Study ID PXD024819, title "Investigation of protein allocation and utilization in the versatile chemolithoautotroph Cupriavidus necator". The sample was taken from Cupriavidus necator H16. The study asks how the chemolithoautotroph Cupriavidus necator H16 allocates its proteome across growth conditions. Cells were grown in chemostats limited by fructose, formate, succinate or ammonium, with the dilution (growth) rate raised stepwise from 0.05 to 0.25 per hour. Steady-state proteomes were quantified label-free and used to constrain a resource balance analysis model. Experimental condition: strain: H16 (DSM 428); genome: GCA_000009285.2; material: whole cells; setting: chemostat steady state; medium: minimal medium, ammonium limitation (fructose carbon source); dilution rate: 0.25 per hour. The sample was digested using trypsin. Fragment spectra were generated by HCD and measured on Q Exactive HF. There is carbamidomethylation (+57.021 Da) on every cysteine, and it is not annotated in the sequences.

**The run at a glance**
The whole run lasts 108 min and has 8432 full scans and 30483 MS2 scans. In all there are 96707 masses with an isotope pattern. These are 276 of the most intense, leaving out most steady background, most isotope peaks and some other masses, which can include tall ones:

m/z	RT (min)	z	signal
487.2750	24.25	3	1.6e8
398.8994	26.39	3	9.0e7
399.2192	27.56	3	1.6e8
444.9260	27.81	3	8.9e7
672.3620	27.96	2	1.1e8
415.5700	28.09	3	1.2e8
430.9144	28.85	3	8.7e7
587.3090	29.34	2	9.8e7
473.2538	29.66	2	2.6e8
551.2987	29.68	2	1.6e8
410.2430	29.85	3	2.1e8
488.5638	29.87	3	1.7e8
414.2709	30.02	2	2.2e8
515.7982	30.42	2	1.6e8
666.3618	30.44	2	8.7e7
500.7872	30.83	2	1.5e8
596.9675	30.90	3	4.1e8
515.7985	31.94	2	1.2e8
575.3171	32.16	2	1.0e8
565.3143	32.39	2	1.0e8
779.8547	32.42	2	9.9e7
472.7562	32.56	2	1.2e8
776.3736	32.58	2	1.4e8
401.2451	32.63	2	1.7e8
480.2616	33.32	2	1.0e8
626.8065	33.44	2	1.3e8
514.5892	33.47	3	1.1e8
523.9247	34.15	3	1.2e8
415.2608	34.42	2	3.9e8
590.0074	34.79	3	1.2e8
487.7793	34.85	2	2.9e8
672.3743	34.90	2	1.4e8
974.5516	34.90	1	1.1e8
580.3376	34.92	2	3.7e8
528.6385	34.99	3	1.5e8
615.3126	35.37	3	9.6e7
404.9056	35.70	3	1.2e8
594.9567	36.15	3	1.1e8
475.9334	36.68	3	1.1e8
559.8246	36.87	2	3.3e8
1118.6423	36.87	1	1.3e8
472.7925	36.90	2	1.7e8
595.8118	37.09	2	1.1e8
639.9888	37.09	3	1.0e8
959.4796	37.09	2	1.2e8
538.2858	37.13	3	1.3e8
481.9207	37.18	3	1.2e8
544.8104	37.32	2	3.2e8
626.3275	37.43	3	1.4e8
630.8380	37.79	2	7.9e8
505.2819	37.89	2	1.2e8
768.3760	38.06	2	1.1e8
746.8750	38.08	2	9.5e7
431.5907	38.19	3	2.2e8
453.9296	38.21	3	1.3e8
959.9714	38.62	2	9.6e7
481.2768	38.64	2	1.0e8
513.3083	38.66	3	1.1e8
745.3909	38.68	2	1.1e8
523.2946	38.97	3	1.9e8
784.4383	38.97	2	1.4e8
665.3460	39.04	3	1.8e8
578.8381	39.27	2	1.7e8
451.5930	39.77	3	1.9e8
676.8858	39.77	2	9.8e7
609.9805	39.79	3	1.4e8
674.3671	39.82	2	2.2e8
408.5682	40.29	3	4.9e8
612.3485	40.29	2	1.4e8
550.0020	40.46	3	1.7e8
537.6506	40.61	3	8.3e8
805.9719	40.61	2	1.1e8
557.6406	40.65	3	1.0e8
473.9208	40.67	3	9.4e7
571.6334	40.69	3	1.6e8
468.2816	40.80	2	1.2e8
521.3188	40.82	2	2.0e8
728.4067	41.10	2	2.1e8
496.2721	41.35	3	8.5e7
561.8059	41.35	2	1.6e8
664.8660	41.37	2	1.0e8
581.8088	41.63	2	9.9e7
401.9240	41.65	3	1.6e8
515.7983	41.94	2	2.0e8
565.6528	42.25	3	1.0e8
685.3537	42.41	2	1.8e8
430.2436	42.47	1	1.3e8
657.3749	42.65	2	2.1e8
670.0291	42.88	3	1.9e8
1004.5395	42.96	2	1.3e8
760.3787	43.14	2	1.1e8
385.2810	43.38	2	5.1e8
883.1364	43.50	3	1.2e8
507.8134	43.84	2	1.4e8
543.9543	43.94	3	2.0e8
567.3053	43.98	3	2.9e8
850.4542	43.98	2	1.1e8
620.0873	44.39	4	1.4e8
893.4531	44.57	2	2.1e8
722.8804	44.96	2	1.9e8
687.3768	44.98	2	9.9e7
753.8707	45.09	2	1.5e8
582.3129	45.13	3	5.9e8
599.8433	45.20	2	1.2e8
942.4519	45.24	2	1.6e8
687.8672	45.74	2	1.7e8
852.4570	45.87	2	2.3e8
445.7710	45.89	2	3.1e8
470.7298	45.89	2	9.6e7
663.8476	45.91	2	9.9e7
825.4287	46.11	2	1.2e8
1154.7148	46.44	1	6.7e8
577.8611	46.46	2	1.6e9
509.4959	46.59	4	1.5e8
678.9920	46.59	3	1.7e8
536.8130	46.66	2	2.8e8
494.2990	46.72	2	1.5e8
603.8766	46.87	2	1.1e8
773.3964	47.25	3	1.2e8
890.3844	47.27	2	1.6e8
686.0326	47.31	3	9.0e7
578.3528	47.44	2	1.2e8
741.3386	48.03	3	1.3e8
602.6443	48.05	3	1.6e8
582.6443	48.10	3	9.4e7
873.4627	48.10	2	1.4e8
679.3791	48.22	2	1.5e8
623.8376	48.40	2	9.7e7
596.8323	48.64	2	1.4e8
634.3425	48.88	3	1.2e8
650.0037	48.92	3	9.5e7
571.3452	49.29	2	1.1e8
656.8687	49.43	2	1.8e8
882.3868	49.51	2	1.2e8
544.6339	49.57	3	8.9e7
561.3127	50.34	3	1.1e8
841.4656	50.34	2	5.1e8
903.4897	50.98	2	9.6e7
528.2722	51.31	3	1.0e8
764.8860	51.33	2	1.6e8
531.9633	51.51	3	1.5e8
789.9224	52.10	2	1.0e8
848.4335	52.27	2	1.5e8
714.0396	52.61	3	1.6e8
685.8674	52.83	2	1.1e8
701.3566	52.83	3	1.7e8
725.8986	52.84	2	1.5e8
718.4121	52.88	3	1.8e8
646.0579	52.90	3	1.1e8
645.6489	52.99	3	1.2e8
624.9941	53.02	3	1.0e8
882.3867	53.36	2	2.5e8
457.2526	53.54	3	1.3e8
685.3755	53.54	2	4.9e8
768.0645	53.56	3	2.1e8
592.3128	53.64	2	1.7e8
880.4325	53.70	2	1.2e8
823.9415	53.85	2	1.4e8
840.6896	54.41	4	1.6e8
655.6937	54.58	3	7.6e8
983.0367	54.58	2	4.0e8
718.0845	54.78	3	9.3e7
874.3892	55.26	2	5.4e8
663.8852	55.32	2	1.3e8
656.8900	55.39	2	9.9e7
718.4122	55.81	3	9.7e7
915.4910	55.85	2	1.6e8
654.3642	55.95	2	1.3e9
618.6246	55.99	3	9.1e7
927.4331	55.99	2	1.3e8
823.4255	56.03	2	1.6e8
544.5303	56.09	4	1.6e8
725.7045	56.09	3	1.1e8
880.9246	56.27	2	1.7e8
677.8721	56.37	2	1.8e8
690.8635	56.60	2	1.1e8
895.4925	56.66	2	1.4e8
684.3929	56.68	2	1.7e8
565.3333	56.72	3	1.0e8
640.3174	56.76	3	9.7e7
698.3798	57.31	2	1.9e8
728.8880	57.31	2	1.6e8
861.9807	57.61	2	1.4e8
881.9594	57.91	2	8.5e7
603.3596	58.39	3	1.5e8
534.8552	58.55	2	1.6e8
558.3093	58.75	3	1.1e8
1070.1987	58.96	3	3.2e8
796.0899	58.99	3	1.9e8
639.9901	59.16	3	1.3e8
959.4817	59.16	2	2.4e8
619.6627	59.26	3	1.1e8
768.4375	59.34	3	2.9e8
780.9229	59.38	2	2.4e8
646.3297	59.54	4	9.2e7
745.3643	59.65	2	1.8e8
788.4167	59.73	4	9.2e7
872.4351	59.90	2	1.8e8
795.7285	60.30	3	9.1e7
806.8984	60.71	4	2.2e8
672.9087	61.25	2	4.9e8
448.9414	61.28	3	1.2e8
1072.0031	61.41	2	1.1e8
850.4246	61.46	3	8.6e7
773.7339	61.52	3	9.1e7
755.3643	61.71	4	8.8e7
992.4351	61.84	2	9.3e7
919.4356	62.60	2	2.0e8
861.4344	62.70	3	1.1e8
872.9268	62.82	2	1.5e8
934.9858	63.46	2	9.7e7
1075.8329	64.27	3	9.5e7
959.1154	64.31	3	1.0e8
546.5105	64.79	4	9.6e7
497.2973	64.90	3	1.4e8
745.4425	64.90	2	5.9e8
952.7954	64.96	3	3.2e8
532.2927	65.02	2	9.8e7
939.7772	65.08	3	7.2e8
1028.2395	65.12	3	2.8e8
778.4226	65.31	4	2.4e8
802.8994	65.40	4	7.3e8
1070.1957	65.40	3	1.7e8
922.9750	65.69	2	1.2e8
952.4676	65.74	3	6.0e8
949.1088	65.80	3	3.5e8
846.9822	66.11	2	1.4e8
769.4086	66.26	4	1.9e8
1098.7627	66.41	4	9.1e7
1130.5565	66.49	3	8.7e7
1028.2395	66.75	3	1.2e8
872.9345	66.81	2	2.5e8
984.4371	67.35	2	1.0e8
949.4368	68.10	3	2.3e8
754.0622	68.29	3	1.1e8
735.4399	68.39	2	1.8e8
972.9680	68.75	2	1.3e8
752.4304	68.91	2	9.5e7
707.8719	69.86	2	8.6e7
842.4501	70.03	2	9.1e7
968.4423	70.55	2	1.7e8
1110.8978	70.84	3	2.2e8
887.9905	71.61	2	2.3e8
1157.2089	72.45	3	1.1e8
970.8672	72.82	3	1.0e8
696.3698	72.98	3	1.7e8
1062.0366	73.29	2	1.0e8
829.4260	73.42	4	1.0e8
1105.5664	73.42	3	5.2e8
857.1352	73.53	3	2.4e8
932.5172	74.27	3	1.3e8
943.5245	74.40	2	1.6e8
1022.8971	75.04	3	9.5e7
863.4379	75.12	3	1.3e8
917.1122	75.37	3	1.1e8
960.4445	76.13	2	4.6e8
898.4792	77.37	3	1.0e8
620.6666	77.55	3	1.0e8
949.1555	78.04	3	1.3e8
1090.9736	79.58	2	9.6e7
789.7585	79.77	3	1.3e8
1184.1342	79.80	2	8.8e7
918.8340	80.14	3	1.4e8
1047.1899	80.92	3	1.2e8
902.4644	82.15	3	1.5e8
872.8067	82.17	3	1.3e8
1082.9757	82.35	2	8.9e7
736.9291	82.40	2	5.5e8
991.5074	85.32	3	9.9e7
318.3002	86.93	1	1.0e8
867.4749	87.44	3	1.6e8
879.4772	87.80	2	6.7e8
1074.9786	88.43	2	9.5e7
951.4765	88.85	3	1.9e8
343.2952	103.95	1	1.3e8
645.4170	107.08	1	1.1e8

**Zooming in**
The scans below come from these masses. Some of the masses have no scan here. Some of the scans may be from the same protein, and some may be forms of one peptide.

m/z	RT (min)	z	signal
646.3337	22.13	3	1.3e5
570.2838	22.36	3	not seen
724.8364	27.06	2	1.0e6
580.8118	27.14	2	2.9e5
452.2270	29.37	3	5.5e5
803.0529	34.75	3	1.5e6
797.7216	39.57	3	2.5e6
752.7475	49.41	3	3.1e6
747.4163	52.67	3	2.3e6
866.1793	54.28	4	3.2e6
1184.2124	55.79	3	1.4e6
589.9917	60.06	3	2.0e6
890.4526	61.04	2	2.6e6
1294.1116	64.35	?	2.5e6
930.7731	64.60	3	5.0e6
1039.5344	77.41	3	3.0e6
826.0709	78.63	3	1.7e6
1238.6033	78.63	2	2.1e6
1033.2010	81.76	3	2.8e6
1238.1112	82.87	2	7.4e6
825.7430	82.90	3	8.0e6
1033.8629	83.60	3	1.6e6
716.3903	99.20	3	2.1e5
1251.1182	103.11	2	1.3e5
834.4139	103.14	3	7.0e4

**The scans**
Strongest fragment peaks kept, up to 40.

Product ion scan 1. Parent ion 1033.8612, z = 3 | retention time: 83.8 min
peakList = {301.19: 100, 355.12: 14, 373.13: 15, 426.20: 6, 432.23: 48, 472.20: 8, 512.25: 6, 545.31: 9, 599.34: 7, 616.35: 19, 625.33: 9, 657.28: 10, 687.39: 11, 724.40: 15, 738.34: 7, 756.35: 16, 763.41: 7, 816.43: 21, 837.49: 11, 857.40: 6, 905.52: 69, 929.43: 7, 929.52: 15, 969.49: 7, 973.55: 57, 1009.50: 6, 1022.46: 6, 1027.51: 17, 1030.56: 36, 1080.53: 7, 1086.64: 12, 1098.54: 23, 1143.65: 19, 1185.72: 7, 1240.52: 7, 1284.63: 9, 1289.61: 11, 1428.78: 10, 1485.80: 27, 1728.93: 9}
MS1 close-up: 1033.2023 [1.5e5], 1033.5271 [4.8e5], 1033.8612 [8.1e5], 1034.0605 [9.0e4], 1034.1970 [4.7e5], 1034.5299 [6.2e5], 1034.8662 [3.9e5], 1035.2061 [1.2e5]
Sequence: ENQ[+0.9840]VGQVTGLAWTEVGGDLLTIEAAIMPGK isolated at M+1
Probability correct: 0.90
Ions assigned: 301.19 y3+, 432.23 y4+, 545.31 y5+, 616.35 y6+, 687.39 y7+, 816.43 y8+, 1030.56 y10+, 1143.65 y11+, 1428.78 y14+, 1485.80 y15+, 373.13 b3+, 472.20 b4+, 657.28 b6+, 756.35 b7+, 857.40 b8+, 1027.51 b10+, 1098.54 b11+, 1284.63 b12+, 355.12 b3-H2O+, 738.34 b7-H2O+, 1009.50 b10-H2O+, 1080.53 b11-H2O+

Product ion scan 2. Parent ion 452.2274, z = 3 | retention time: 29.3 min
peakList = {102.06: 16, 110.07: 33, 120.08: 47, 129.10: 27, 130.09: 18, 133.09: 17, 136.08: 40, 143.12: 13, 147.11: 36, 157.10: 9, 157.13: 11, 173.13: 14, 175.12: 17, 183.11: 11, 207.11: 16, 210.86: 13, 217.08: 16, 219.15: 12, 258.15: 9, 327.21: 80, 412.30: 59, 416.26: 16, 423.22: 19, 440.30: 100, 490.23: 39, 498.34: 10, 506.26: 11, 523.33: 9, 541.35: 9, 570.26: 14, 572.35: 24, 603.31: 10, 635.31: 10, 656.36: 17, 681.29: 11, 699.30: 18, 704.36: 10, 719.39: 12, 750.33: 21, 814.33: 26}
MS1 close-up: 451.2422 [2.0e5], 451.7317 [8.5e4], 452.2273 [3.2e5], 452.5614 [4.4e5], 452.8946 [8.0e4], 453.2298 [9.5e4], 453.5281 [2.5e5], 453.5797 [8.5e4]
Sequence: RLGITDEM[+15.9949]FEK
Probability correct: 0.99
Ions assigned: 147.11 y1+, 423.22 y3+, 570.26 y4+, 699.30 y5+, 814.33 y6+, 327.21 b3+, 440.30 b4+, 541.35 b5+, 129.10 y1-H2O+, 130.09 y1-NH3+, 258.15 y2-H2O+, 506.26 y4-CH4SO+, 635.31 y5-CH4SO+, 681.29 y5-H2O+, 750.33 y6-CH4SO+, 523.33 b5-H2O+, 412.30 a4+, 217.08 internal TD, 102.06 E immonium, 120.08 F immonium

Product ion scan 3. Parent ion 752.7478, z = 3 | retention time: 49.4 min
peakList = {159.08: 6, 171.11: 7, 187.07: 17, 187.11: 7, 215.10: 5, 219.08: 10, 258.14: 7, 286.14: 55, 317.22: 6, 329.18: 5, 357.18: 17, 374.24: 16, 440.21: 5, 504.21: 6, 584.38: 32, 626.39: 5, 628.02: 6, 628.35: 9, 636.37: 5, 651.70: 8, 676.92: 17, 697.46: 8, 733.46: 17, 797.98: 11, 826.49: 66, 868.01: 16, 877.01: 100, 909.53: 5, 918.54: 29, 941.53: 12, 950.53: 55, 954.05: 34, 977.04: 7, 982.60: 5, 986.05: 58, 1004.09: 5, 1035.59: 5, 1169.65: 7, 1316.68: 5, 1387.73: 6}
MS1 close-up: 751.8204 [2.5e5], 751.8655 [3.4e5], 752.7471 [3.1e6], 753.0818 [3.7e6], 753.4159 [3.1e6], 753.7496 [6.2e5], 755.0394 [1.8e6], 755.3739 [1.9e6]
Sequence: ADVAM[+15.9949]TGEITLRGEVLPIGGLK
Probability correct: 0.99
Ions assigned: 317.22 y3+, 374.24 y4+, 584.38 y6+, 697.46 y7+, 982.60 y10+, 626.39 y12++, 676.92 y13++, 733.46 y14++, 797.98 y15++, 826.49 y16++, 877.01 y17++, 950.53 y18++, 986.05 y19++, 1035.59 y20++, 187.07 b2+, 286.14 b3+, 357.18 b4+, 504.21 b5+, 868.01 y17-H2O++, 918.54 y18-CH4SO++, 941.53 y18-H2O++, 954.05 y19-CH4SO++, 977.04 y19-H2O++, 440.21 b5-CH4SO+, 159.08 a2+, 258.14 a3+, 329.18 a4+, 171.11 internal VA, 187.11 internal DV-CO, 215.10 internal DV, 219.08 internal AM[+15.9949]

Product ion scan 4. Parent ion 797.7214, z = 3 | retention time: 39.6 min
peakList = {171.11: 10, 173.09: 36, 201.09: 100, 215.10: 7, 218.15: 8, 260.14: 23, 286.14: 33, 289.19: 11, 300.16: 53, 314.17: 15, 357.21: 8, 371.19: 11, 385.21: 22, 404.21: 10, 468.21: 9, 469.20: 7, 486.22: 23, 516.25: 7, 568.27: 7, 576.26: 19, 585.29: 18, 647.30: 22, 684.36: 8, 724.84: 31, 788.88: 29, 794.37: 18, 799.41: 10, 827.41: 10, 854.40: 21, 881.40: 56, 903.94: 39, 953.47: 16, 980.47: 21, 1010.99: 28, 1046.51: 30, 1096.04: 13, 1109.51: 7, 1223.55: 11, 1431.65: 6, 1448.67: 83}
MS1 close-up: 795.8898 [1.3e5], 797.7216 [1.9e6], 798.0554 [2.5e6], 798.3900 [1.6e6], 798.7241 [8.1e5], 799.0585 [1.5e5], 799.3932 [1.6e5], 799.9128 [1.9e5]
Sequence: AEVADVVMKPQNEVSFAGDDAAK
Probability correct: 0.99
Ions assigned: 218.15 y2+, 289.19 y3+, 404.21 y4+, 576.26 y6+, 647.30 y7+, 794.37 y8+, 881.40 y9+, 980.47 y10+, 1109.51 y11+, 1223.55 y12+, 1448.67 y14+, 724.84 y14++, 788.88 y15++, 854.40 y16++, 903.94 y17++, 953.47 y18++, 1010.99 y19++, 1046.51 y20++, 1096.04 y21++, 201.09 b2+, 300.16 b3+, 371.19 b4+, 486.22 b5+, 585.29 b6+, 684.36 b7+, 468.21 b5-H2O+, 173.09 a2+, 171.11 internal VA, 215.10 internal DV, 260.14 internal MK, 286.14 internal VAD, 314.17 internal DVV, 385.21 internal VADV, 469.20 internal PQNE, 568.27 internal PQNEV

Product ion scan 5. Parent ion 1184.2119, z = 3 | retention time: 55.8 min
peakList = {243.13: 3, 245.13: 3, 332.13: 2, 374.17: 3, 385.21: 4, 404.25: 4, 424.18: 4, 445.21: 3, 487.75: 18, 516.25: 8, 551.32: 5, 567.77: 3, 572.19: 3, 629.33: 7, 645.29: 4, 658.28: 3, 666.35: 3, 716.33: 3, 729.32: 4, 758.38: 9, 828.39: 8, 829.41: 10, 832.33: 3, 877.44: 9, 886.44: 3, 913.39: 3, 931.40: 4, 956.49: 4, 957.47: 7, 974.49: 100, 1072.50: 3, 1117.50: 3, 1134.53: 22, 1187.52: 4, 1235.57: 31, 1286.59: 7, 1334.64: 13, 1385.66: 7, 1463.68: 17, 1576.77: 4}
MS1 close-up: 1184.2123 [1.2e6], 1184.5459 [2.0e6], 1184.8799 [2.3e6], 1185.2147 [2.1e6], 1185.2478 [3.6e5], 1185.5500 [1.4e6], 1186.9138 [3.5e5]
Sequence: LMEAALEAGADDVVTNDDGSIEVTCPPNDFSAVK
Probability correct: 0.99
Ions assigned: 404.25 y4+, 551.32 y5+, 666.35 y6+, 877.44 y8+, 974.49 y9+, 487.75 y9++, 1134.53 y10+, 567.77 y10++, 1235.57 y11+, 1334.64 y12+, 1463.68 y13+, 1576.77 y14+, 245.13 b2+, 374.17 b3+, 445.21 b4+, 516.25 b5+, 629.33 b6+, 758.38 b7+, 829.41 b8+, 886.44 b9+, 957.47 b10+, 1072.50 b11+, 1187.52 b12+, 1286.59 b13+, 1385.66 b14+, 956.49 y9-H2O+, 1117.50 y10-NH3+, 243.13 internal LE, 332.13 internal MEA, 385.21 internal EAAL, 424.18 internal PPND

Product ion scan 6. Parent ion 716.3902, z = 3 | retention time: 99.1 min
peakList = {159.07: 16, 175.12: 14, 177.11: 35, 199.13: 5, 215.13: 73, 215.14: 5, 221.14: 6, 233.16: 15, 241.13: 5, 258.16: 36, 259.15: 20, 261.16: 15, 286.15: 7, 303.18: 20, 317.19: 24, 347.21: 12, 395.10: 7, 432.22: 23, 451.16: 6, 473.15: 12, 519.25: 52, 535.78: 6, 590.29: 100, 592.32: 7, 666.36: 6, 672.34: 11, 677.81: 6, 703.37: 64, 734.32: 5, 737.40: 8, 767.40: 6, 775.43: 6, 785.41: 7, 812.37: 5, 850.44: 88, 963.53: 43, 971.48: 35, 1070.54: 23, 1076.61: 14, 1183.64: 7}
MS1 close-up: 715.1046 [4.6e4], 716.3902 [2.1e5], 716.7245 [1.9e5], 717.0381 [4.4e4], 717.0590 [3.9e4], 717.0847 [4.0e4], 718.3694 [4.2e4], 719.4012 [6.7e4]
Sequence: WVSLDALADVILFLASDAAR isolated at M+1
Probability correct: 0.99
Ions assigned: 175.12 y1+, 317.19 y3+, 432.22 y4+, 519.25 y5+, 590.29 y6+, 703.37 y7+, 850.44 y8+, 963.53 y9+, 1076.61 y10+, 286.15 b2+, 672.34 b6+, 785.41 b7+, 971.48 b9+, 1070.54 b10+, 1183.64 b11+, 767.40 b7-H2O+, 258.16 a2+, 233.16 internal LF-CO, 261.16 internal LF

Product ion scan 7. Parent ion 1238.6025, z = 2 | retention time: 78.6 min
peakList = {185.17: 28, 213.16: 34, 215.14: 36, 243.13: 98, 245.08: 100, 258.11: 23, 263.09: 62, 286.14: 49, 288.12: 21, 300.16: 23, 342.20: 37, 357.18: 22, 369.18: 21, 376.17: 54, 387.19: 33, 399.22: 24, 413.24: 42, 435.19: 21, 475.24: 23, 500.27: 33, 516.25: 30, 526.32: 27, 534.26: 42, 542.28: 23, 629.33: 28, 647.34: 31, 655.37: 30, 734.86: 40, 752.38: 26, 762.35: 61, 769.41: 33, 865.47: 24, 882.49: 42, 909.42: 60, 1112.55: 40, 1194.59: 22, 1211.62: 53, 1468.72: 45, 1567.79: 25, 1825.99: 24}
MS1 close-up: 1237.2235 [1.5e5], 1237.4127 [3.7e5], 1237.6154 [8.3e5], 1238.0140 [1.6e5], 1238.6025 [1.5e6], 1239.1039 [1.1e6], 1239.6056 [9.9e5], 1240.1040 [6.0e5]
Sequence: LLDALENLDDVQEVFTN[+0.9840]AVIED
Probability correct: 0.95
Ions assigned: 263.09 y2+, 376.17 y3+, 475.24 y4+, 762.35 y7+, 909.42 y8+, 342.20 b3+, 413.24 b4+, 526.32 b5+, 655.37 b6+, 769.41 b7+, 882.49 b8+, 1112.55 b10+, 1211.62 b11+, 1468.72 b13+, 1567.79 b14+, 245.08 y2-H2O+, 752.38 b7-NH3+, 865.47 b8-NH3+, 1194.59 b11-NH3+, 185.17 internal VI-CO, 213.16 internal VI, 215.14 internal LE-CO, 243.13 internal LE, 258.11 internal QE, 286.14 internal N[+0.9840]AV, 288.12 internal TN[+0.9840]A, 300.16 internal LDA, 357.18 internal LEN, 387.19 internal TN[+0.9840]AV, 399.22 internal N[+0.9840]AVI, 435.19 internal FTN[+0.9840]A

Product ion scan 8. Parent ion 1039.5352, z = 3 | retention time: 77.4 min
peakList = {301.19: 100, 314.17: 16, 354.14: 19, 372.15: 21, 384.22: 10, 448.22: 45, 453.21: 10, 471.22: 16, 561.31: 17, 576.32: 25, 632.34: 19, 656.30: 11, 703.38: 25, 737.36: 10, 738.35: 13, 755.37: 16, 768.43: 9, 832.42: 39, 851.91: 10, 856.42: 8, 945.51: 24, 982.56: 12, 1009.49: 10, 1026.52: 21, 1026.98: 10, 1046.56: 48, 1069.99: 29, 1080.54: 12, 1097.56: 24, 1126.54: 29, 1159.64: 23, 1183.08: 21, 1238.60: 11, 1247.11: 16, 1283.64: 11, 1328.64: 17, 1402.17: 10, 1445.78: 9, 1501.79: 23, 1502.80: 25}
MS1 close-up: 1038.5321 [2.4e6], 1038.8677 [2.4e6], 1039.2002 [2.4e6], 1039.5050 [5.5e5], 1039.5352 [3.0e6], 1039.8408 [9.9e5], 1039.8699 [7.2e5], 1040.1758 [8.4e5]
Sequence: ENQVGQVTGLAWTEVGGDLLTIEAAIM[+15.9949]PGK isolated at M+3
Probability correct: 0.99
Ions assigned: 301.19 y3+, 448.22 y4+, 561.31 y5+, 632.34 y6+, 703.38 y7+, 832.42 y8+, 945.51 y9+, 1046.56 y10+, 1159.64 y11+, 1501.79 y15+, 372.15 b3+, 471.22 b4+, 656.30 b6+, 755.37 b7+, 856.42 b8+, 1026.52 b10+, 1097.56 b11+, 1283.64 b12+, 384.22 y4-CH4SO+, 768.43 y8-CH4SO+, 982.56 y10-CH4SO+, 354.14 b3-H2O+, 453.21 b4-H2O+, 737.36 b7-H2O+, 738.35 b7-NH3+, 1009.49 b10-NH3+, 1080.54 b11-NH3+, 314.17 internal IEA, 1502.80 y15+ isotope

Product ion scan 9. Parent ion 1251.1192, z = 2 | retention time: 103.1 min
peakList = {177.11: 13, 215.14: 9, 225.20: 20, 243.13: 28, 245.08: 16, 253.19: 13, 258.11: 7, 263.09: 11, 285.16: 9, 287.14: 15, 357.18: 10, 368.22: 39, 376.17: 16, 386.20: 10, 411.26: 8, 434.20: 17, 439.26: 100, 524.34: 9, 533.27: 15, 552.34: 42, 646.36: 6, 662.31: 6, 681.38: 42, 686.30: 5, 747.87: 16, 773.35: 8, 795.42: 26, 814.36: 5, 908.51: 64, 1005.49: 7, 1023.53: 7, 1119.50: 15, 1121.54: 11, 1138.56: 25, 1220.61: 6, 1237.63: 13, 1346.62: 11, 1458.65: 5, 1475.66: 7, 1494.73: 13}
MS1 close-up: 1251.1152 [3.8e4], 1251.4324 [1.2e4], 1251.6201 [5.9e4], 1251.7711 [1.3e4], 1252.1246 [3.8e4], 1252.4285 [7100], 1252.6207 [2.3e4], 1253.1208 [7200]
Sequence: [+26.0157]-LLDALENLDDVQEVFTNAVIED
Probability correct: 0.90
Ions assigned: 263.09 y2+, 376.17 y3+, 253.19 b2+, 368.22 b3+, 439.26 b4+, 552.34 b5+, 681.38 b6+, 795.42 b7+, 908.51 b8+, 1023.53 b9+, 1138.56 b10+, 1237.63 b11+, 1494.73 b13+, 245.08 y2-H2O+, 1121.54 b10-NH3+, 1220.61 b11-NH3+, 225.20 a2+, 411.26 a4+, 524.34 a5+, 215.14 internal LE-CO, 243.13 internal LE, 258.11 internal QE, 285.16 internal NAV, 287.14 internal TNA, 357.18 internal LEN, 386.20 internal TNAV, 434.20 internal FTNA

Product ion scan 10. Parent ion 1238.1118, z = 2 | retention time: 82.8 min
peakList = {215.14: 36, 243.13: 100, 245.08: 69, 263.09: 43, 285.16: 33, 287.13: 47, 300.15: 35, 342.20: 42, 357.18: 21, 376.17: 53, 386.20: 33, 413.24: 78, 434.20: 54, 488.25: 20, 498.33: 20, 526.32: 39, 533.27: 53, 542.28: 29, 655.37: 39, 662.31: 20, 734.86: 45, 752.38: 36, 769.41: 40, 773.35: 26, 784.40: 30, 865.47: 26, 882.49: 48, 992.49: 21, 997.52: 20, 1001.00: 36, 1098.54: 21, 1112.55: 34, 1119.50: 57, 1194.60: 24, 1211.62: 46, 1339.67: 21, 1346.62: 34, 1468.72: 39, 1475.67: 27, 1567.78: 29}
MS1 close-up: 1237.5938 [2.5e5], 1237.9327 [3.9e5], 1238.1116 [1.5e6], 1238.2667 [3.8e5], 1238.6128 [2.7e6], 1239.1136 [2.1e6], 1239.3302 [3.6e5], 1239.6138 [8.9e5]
Against scan 7, the neutral mass is about 0.98 Da lighter. The peaks in common include that scan's b7+, b8+, b10+, b11+, b13+, b14+, y2+ and y3+.
Sequence: LLDALENLDDVQEVFTNAVIED
Probability correct: 0.99
Ions assigned: 263.09 y2+, 376.17 y3+, 342.20 b3+, 413.24 b4+, 526.32 b5+, 655.37 b6+, 769.41 b7+, 882.49 b8+, 997.52 b9+, 1112.55 b10+, 1211.62 b11+, 1339.67 b12+, 1468.72 b13+, 1567.78 b14+, 245.08 y2-H2O+, 752.38 b7-NH3+, 865.47 b8-NH3+, 1194.60 b11-NH3+, 498.33 a5+, 215.14 internal LE-CO, 243.13 internal LE, 285.16 internal NAV, 287.13 internal TNA, 300.15 internal LDA, 357.18 internal LEN, 386.20 internal TNAV, 434.20 internal FTNA

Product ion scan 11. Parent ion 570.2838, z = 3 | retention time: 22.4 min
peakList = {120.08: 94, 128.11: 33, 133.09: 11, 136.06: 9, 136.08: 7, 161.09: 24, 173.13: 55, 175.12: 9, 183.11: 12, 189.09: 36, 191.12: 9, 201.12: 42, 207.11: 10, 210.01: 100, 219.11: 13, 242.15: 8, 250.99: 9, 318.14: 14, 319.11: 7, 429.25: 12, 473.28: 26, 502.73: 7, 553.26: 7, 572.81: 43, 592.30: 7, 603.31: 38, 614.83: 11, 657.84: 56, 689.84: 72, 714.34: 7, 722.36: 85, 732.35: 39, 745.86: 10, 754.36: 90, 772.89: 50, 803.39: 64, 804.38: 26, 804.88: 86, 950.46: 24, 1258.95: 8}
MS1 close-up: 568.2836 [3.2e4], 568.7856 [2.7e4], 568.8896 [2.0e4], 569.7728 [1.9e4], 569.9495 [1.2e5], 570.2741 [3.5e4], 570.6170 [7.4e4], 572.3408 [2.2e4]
Sequence: VTESM[+15.9949]SAELRDQGIR isolated at M+1
Probability correct: 0.99
Ions assigned: 175.12 y1+, 473.28 y4+, 429.25 y7++, 572.81 y10++, 689.84 y12++, 754.36 y13++, 804.88 y14++, 201.12 b2+, 657.84 y12-CH4SO++, 722.36 y13-CH4SO++, 745.86 y13-NH3++, 772.89 y14-CH4SO++, 183.11 b2-H2O+, 173.13 a2+

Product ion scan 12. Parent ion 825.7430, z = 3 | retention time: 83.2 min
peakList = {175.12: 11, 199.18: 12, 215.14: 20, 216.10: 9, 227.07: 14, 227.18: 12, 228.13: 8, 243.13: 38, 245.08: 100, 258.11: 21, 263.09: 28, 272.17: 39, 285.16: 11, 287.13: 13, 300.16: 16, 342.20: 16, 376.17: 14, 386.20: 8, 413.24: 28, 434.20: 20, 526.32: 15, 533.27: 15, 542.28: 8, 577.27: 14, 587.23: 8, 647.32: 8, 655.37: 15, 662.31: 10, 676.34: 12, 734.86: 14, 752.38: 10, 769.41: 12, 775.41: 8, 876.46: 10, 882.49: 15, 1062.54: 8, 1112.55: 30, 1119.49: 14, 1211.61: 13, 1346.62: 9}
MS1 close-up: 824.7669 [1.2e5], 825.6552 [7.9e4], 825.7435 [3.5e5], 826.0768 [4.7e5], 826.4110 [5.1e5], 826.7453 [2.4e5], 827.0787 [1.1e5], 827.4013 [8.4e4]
Same neutral mass as scan 10, at another charge and at about the same time. Recurring here: scan 10's b5+, b6+, b7+, b8+, b10+, b11+, y2+ and y3+.
Sequence: LLDALENLDDVQEVFTNAVIED
Probability correct: 0.99
Ions assigned: 263.09 y2+, 376.17 y3+, 227.18 b2+, 342.20 b3+, 413.24 b4+, 526.32 b5+, 655.37 b6+, 769.41 b7+, 882.49 b8+, 1112.55 b10+, 1211.61 b11+, 245.08 y2-H2O+, 752.38 b7-NH3+, 199.18 a2+, 215.14 internal LE-CO, 216.10 internal TN, 228.13 internal NL, 243.13 internal LE, 258.11 internal QE, 285.16 internal NAV, 287.13 internal TNA, 300.16 internal LDA, 386.20 internal TNAV, 434.20 internal FTNA

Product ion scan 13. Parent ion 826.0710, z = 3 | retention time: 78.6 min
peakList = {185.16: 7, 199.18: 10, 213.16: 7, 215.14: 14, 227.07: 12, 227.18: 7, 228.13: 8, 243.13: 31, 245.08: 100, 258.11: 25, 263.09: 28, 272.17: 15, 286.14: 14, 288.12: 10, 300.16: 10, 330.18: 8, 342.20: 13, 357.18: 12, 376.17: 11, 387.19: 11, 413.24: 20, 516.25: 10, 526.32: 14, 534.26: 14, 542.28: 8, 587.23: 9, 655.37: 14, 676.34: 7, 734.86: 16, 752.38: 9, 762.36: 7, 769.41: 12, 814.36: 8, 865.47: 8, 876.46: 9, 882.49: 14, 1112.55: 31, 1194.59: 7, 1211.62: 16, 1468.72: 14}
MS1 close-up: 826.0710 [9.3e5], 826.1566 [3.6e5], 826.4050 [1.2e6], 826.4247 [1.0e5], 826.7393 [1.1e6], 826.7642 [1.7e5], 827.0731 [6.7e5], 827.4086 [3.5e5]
The same neutral mass as scan 7, at another charge and at about the same time. Recurring here: that scan's b7+, b8+, b10+, b11+, b13+, y2+, y3+ and y7+.
Sequence: LLDALENLDDVQEVFTN[+0.9840]AVIED
Probability correct: 0.95
Ions assigned: 263.09 y2+, 376.17 y3+, 762.36 y7+, 227.18 b2+, 342.20 b3+, 413.24 b4+, 526.32 b5+, 655.37 b6+, 769.41 b7+, 882.49 b8+, 1112.55 b10+, 1211.62 b11+, 1468.72 b13+, 245.08 y2-H2O+, 752.38 b7-NH3+, 865.47 b8-NH3+, 1194.59 b11-NH3+, 199.18 a2+, 185.16 internal VI-CO, 213.16 internal VI, 215.14 internal LE-CO, 228.13 internal NL, 243.13 internal LE, 258.11 internal QE, 286.14 internal N[+0.9840]AV, 288.12 internal TN[+0.9840]A, 300.16 internal LDA, 357.18 internal LEN, 387.19 internal TN[+0.9840]AV

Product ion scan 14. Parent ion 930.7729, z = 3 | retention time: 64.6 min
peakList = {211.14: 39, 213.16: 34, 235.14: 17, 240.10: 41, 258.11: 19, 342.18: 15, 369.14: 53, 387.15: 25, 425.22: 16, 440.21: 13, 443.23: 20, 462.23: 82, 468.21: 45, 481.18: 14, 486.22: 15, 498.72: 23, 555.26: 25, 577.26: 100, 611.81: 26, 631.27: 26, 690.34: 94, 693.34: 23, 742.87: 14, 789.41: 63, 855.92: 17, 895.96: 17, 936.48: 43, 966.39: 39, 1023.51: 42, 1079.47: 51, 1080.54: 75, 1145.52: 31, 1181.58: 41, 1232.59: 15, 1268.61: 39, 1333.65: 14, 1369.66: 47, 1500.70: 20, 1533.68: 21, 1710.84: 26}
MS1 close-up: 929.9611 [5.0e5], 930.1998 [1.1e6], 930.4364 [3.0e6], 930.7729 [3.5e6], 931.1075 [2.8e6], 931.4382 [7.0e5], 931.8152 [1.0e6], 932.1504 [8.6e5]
Sequence: none found

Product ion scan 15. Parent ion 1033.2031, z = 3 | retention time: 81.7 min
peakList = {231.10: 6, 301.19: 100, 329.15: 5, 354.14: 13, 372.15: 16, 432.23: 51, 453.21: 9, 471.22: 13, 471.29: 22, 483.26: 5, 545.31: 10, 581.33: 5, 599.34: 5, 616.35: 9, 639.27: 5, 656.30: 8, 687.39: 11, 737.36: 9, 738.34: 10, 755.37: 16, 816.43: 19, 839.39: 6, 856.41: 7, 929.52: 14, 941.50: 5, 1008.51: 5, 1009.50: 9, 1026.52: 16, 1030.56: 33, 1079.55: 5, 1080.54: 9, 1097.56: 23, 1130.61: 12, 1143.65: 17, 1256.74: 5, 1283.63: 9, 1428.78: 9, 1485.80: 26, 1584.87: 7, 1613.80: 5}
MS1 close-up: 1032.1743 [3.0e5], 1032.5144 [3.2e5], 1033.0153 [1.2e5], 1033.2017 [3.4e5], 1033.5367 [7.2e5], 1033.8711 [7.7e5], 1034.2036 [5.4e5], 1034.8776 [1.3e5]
Sequence: ENQVGQVTGLAWTEVGGDLLTIEAAIMPGK
Probability correct: 0.99
Ions assigned: 301.19 y3+, 432.23 y4+, 545.31 y5+, 616.35 y6+, 687.39 y7+, 816.43 y8+, 929.52 y9+, 1030.56 y10+, 1143.65 y11+, 1428.78 y14+, 1485.80 y15+, 1584.87 y16+, 372.15 b3+, 471.22 b4+, 656.30 b6+, 755.37 b7+, 856.41 b8+, 1026.52 b10+, 1097.56 b11+, 1283.63 b12+, 354.14 b3-H2O+, 453.21 b4-H2O+, 639.27 b6-NH3+, 737.36 b7-H2O+, 738.34 b7-NH3+, 839.39 b8-NH3+, 1008.51 b10-H2O+, 1009.50 b10-NH3+, 1079.55 b11-H2O+, 1080.54 b11-NH3+, 231.10 internal TE, 329.15 internal VGGD

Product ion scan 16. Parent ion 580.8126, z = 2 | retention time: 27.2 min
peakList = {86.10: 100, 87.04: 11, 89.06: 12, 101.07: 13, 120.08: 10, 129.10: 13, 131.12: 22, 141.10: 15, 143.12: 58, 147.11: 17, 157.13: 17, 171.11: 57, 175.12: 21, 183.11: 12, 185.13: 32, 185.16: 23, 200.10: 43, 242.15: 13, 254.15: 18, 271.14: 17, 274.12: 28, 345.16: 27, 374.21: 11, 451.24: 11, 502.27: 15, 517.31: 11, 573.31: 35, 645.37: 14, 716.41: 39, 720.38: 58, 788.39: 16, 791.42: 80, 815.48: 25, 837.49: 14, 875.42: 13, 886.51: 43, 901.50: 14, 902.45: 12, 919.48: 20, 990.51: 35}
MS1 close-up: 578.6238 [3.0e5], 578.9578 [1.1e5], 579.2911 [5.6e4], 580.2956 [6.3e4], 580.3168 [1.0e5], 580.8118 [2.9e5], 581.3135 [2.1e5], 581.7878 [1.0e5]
Sequence: AVAQAFAQAGAR
Probability correct: 0.99
Ions assigned: 175.12 y1+, 374.21 y4+, 502.27 y5+, 573.31 y6+, 720.38 y7+, 791.42 y8+, 919.48 y9+, 990.51 y10+, 171.11 b2+, 242.15 b3+, 902.45 y9-NH3+, 143.12 a2+, 200.10 internal AQ, 271.14 internal AQA, 101.07 Q immonium, 120.08 F immonium

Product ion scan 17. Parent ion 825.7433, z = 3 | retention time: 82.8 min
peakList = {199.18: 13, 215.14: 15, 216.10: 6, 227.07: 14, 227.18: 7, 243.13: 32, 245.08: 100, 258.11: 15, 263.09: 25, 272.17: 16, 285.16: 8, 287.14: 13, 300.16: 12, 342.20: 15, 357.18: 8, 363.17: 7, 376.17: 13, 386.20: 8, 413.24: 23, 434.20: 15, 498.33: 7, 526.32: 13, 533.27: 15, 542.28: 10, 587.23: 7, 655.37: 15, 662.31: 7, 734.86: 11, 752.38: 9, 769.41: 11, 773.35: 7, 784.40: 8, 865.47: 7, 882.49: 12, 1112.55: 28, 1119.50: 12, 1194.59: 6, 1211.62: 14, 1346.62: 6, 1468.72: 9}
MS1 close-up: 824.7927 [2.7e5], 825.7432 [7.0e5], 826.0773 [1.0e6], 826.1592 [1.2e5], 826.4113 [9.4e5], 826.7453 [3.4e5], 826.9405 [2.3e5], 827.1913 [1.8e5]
The same precursor as scan 12 and at about the same time. Shared peaks include that scan's b5+, b6+, b7+, b8+, b10+, b11+, y2+ and y3+.
Sequence: LLDALENLDDVQEVFTNAVIED
Probability correct: 0.99
Ions assigned: 263.09 y2+, 376.17 y3+, 227.18 b2+, 342.20 b3+, 413.24 b4+, 526.32 b5+, 655.37 b6+, 769.41 b7+, 882.49 b8+, 1112.55 b10+, 1211.62 b11+, 1468.72 b13+, 245.08 y2-H2O+, 752.38 b7-NH3+, 865.47 b8-NH3+, 1194.59 b11-NH3+, 199.18 a2+, 498.33 a5+, 215.14 internal LE-CO, 216.10 internal TN, 243.13 internal LE, 258.11 internal QE, 285.16 internal NAV, 287.14 internal TNA, 300.16 internal LDA, 357.18 internal LEN, 363.17 internal FTN, 386.20 internal TNAV, 434.20 internal FTNA

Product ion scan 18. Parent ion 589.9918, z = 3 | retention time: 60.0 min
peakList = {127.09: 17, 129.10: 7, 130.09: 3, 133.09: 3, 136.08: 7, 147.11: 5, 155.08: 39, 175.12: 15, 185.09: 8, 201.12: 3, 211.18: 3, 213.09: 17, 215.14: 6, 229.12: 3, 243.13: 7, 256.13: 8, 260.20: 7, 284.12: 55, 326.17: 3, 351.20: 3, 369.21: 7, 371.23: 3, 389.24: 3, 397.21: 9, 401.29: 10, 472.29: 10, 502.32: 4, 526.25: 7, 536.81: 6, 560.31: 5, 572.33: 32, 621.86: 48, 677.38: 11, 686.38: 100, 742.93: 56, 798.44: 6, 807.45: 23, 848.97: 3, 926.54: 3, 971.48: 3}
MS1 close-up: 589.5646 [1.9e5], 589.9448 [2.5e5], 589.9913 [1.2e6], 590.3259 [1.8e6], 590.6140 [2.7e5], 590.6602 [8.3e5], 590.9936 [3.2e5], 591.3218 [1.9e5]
Sequence: [+26.0157]-AGEIEVAESAIRDIIR
Probability correct: 0.80
Ions assigned: 175.12 y1+, 401.29 y3+, 472.29 y8++, 536.81 y9++, 572.33 y10++, 621.86 y11++, 686.38 y12++, 742.93 y13++, 807.45 y14++, 155.08 b2+, 284.12 b3+, 397.21 b4+, 526.25 b5+, 926.54 y8-NH3+, 677.38 y12-H2O++, 798.44 y14-H2O++, 127.09 a2+, 256.13 a3+, 369.21 a4+, 201.12 internal EV-CO, 215.14 internal EI-CO, 229.12 internal EV, 243.13 internal EI

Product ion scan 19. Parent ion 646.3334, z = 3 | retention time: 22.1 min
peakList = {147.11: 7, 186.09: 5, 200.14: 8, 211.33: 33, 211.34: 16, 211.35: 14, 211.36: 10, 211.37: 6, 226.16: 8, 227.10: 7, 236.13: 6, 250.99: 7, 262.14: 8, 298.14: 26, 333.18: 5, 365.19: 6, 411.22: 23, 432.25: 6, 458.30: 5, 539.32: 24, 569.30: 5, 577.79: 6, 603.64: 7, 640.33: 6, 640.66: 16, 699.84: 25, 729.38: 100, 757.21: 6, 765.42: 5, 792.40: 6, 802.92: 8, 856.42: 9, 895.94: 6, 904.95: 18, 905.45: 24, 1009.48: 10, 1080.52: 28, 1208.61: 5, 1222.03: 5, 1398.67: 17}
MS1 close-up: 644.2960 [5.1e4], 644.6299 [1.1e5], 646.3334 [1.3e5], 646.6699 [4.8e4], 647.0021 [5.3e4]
Sequence: KPEALPEEDAKPAEVADK
Probability correct: 0.99
Ions assigned: 147.11 y1+, 262.14 y2+, 333.18 y3+, 432.25 y4+, 729.38 y7+, 365.19 y7++, 1398.67 y13+, 699.84 y13++, 856.42 y16++, 904.95 y17++, 603.64 y17+++, 226.16 b2+, 539.32 b5+, 765.42 b7+, 1009.48 b9+, 1080.52 b10+, 1208.61 b11+, 802.92 b15++, 895.94 b17++, 577.79 y11-H2O++, 640.33 precursor-H2O+++, 640.66 precursor-NH3+++, 200.14 internal AK, 227.10 internal PE, 298.14 internal PEA, 411.22 internal PEAL, 905.45 y17++ isotope

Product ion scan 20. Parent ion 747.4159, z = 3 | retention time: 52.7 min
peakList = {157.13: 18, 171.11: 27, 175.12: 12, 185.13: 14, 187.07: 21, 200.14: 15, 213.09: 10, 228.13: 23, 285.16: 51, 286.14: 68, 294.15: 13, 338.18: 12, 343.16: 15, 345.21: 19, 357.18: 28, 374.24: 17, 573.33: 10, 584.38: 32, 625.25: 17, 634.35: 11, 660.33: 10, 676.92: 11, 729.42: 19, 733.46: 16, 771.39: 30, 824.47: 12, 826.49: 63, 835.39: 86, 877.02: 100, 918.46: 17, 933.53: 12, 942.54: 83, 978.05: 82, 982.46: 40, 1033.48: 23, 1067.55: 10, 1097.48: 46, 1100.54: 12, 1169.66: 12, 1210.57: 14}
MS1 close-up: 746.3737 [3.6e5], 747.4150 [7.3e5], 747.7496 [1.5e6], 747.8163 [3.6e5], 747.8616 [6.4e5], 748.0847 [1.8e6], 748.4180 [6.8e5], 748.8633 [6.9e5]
Relative to scan 3, this peptide measures about 16.00 Da lighter. The peaks in common include that scan's b3+, b4+, y4+, y6+, y13++, y14++, y16++ and y17++. Moved by the same mass, divided by the ion's charge: that scan's y18++ to 942.54, y19++ to 978.05.
Sequence: ADVAMTGEITLRGEVLPIGGLK
Probability correct: 0.90
Ions assigned: 374.24 y4+, 584.38 y6+, 676.92 y13++, 733.46 y14++, 826.49 y16++, 877.02 y17++, 942.54 y18++, 978.05 y19++, 187.07 b2+, 286.14 b3+, 357.18 b4+, 933.53 y18-H2O++, 171.11 internal VA, 228.13 internal IGG

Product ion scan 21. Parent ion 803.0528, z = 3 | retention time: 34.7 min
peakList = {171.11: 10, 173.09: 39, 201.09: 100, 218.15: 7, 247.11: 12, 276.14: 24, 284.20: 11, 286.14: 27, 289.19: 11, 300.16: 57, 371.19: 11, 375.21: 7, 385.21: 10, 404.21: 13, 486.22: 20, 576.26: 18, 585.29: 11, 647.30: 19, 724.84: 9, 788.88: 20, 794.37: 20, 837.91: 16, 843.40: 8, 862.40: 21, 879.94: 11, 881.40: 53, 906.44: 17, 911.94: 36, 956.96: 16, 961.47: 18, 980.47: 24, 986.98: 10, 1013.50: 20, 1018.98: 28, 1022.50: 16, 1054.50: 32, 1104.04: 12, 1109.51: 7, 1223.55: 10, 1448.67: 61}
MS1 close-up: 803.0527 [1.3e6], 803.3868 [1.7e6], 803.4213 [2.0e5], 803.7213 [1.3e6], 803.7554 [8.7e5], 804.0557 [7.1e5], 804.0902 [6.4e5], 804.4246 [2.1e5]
Relative to scan 4, the neutral mass is about 15.99 Da heavier. Shared peaks include scan 4's y8+, y9+, y10+, y11+, y12+, y14+, y14++ and y15++. Shifted by that mass, divided by the ion's charge: that scan's y16++ to 862.40, y17++ to 911.94, y18++ to 961.47, y19++ to 1018.98, y20++ to 1054.50.
Sequence: AEVADVVM[+15.9949]KPQNEVSFAGDDAAK
Probability correct: 0.99
Ions assigned: 218.15 y2+, 289.19 y3+, 404.21 y4+, 576.26 y6+, 647.30 y7+, 794.37 y8+, 881.40 y9+, 980.47 y10+, 1109.51 y11+, 1223.55 y12+, 1448.67 y14+, 724.84 y14++, 788.88 y15++, 862.40 y16++, 911.94 y17++, 961.47 y18++, 1018.98 y19++, 1054.50 y20++, 1104.04 y21++, 201.09 b2+, 300.16 b3+, 371.19 b4+, 486.22 b5+, 585.29 b6+, 879.94 y17-CH4SO++, 986.98 y19-CH4SO++, 1022.50 y20-CH4SO++, 173.09 a2+, 171.11 internal VA, 247.11 internal VM[+15.9949], 276.14 internal M[+15.9949]K, 286.14 internal VAD, 375.21 internal VM[+15.9949]K, 385.21 internal VADV

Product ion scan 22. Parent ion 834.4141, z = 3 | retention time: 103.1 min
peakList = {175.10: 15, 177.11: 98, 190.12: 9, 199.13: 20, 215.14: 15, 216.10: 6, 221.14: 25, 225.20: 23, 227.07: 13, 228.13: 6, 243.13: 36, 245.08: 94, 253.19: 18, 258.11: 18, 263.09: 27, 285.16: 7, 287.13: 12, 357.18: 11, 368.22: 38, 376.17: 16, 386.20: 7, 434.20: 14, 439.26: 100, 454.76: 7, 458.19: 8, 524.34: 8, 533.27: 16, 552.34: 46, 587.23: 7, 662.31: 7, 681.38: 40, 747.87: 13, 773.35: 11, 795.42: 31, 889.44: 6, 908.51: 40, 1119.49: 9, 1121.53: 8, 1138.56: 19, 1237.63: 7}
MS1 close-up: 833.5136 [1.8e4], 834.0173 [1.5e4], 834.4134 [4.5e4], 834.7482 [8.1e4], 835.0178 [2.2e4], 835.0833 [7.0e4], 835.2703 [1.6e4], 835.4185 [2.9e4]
Same neutral mass as scan 9, at another charge and at about the same time. Shared peaks include that scan's b5+, b6+, b7+, b8+, b10+, b11+, y2+ and y3+.
Sequence: [+26.0157]-LLDALENLDDVQEVFTNAVIED
Probability correct: 0.90
Ions assigned: 263.09 y2+, 376.17 y3+, 253.19 b2+, 368.22 b3+, 439.26 b4+, 552.34 b5+, 681.38 b6+, 795.42 b7+, 908.51 b8+, 1138.56 b10+, 1237.63 b11+, 245.08 y2-H2O+, 1121.53 b10-NH3+, 225.20 a2+, 524.34 a5+, 215.14 internal LE-CO, 216.10 internal TN, 228.13 internal NL, 243.13 internal LE, 258.11 internal QE, 285.16 internal NAV, 287.13 internal TNA, 357.18 internal LEN, 386.20 internal TNAV, 434.20 internal FTNA, 458.19 internal NLDD

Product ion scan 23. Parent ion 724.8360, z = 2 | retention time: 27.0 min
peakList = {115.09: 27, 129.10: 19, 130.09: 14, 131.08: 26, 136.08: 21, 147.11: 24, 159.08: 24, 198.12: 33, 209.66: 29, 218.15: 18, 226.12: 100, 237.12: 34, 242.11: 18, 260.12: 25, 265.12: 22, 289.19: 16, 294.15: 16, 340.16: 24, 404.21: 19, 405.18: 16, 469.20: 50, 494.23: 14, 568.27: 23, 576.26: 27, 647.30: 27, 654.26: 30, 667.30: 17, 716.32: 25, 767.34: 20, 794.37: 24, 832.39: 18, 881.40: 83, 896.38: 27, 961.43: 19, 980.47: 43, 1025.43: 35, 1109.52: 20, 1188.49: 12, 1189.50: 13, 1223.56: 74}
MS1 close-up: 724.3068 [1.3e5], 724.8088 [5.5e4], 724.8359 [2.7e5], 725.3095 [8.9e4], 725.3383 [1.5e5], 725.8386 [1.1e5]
Against scan 4, the neutral mass is about 942.48 Da lighter. The peaks in common include that scan's y4+, y6+, y7+, y8+, y9+, y10+, y11+ and y12+.
Sequence: PQNEVSFAGDDAAK
Probability correct: 0.99
Ions assigned: 147.11 y1+, 218.15 y2+, 289.19 y3+, 404.21 y4+, 576.26 y6+, 647.30 y7+, 794.37 y8+, 881.40 y9+, 980.47 y10+, 1109.52 y11+, 1223.56 y12+, 226.12 b2+, 340.16 b3+, 469.20 b4+, 568.27 b5+, 129.10 y1-H2O+, 130.09 y1-NH3+, 667.30 y13-H2O++, 198.12 a2+, 716.32 precursor-NH3++

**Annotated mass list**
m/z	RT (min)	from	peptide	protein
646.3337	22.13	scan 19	KPEALPEEDAKPAEVADK	lon
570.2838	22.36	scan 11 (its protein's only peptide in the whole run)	VTESM[+15.9949]SAELRDQGIR isolated at M+1	3-Oxoacyl-[acyl-carrier protein] reductase (Q0JY96) (rests on one peptide)
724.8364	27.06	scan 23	PQNEVSFAGDDAAK	H16_A0916
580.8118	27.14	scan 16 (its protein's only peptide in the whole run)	AVAQAFAQAGAR	3-Oxoacyl-[acyl-carrier protein] reductase (Q0JY96) (rests on one peptide)
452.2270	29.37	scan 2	RLGITDEM[+15.9949]FEK	lon
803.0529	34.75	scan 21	AEVADVVM[+15.9949]KPQNEVSFAGDDAAK	H16_A0916
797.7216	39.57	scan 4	AEVADVVMKPQNEVSFAGDDAAK	H16_A0916
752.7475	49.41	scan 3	ADVAM[+15.9949]TGEITLRGEVLPIGGLK	lon
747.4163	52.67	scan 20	ADVAMTGEITLRGEVLPIGGLK	lon
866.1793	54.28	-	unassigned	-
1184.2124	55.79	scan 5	LMEAALEAGADDVVTNDDGSIEVTCPPNDFSAVK	H16_A0916
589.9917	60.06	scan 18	[+26.0157]-AGEIEVAESAIRDIIR (uncertain)	lon, if the peptide is right
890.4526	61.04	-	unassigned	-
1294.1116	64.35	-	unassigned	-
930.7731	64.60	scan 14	unassigned	-
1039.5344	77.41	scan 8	ENQVGQVTGLAWTEVGGDLLTIEAAIM[+15.9949]PGK isolated at M+3	lon
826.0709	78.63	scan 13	LLDALENLDDVQEVFTN[+0.9840]AVIED	H16_A0916
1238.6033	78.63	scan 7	LLDALENLDDVQEVFTN[+0.9840]AVIED	H16_A0916
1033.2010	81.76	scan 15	ENQVGQVTGLAWTEVGGDLLTIEAAIMPGK	lon
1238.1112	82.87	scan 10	LLDALENLDDVQEVFTNAVIED	H16_A0916
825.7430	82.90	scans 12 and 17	LLDALENLDDVQEVFTNAVIED	H16_A0916
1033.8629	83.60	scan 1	ENQ[+0.9840]VGQVTGLAWTEVGGDLLTIEAAIMPGK isolated at M+1	lon
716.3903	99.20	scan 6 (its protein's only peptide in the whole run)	WVSLDALADVILFLASDAAR isolated at M+1	3-Oxoacyl-[acyl-carrier protein] reductase (Q0JY96) (rests on one peptide)
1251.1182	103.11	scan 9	[+26.0157]-LLDALENLDDVQEVFTNAVIED	H16_A0916
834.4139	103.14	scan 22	[+26.0157]-LLDALENLDDVQEVFTNAVIED	H16_A0916

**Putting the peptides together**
- Scans 1, 2, 3, 8, 15, 19 and 20: 4 peptides of Lon protease (lon, Q0KBK2). These scans cover residues 595-624, 654-664, 702-723 and 777-794 of its 804 residues. Scan 18 may belong here too.
- Scans 4, 5, 7, 9, 10, 12, 13, 17, 21, 22 and 23: 4 peptides of Probable transcriptional regulatory protein H16_A0916 (H16_A0916, Q0KD59). These scans cover residues 151-184, 194-216 and 220-241 of its 241 residues.
- Scans 6, 11 and 16: 3 peptides of 3-Oxoacyl-[acyl-carrier protein] reductase (H16_B2496, Q0JY96). These scans cover residues 20-31, 158-172 and 198-217 of its 230 residues.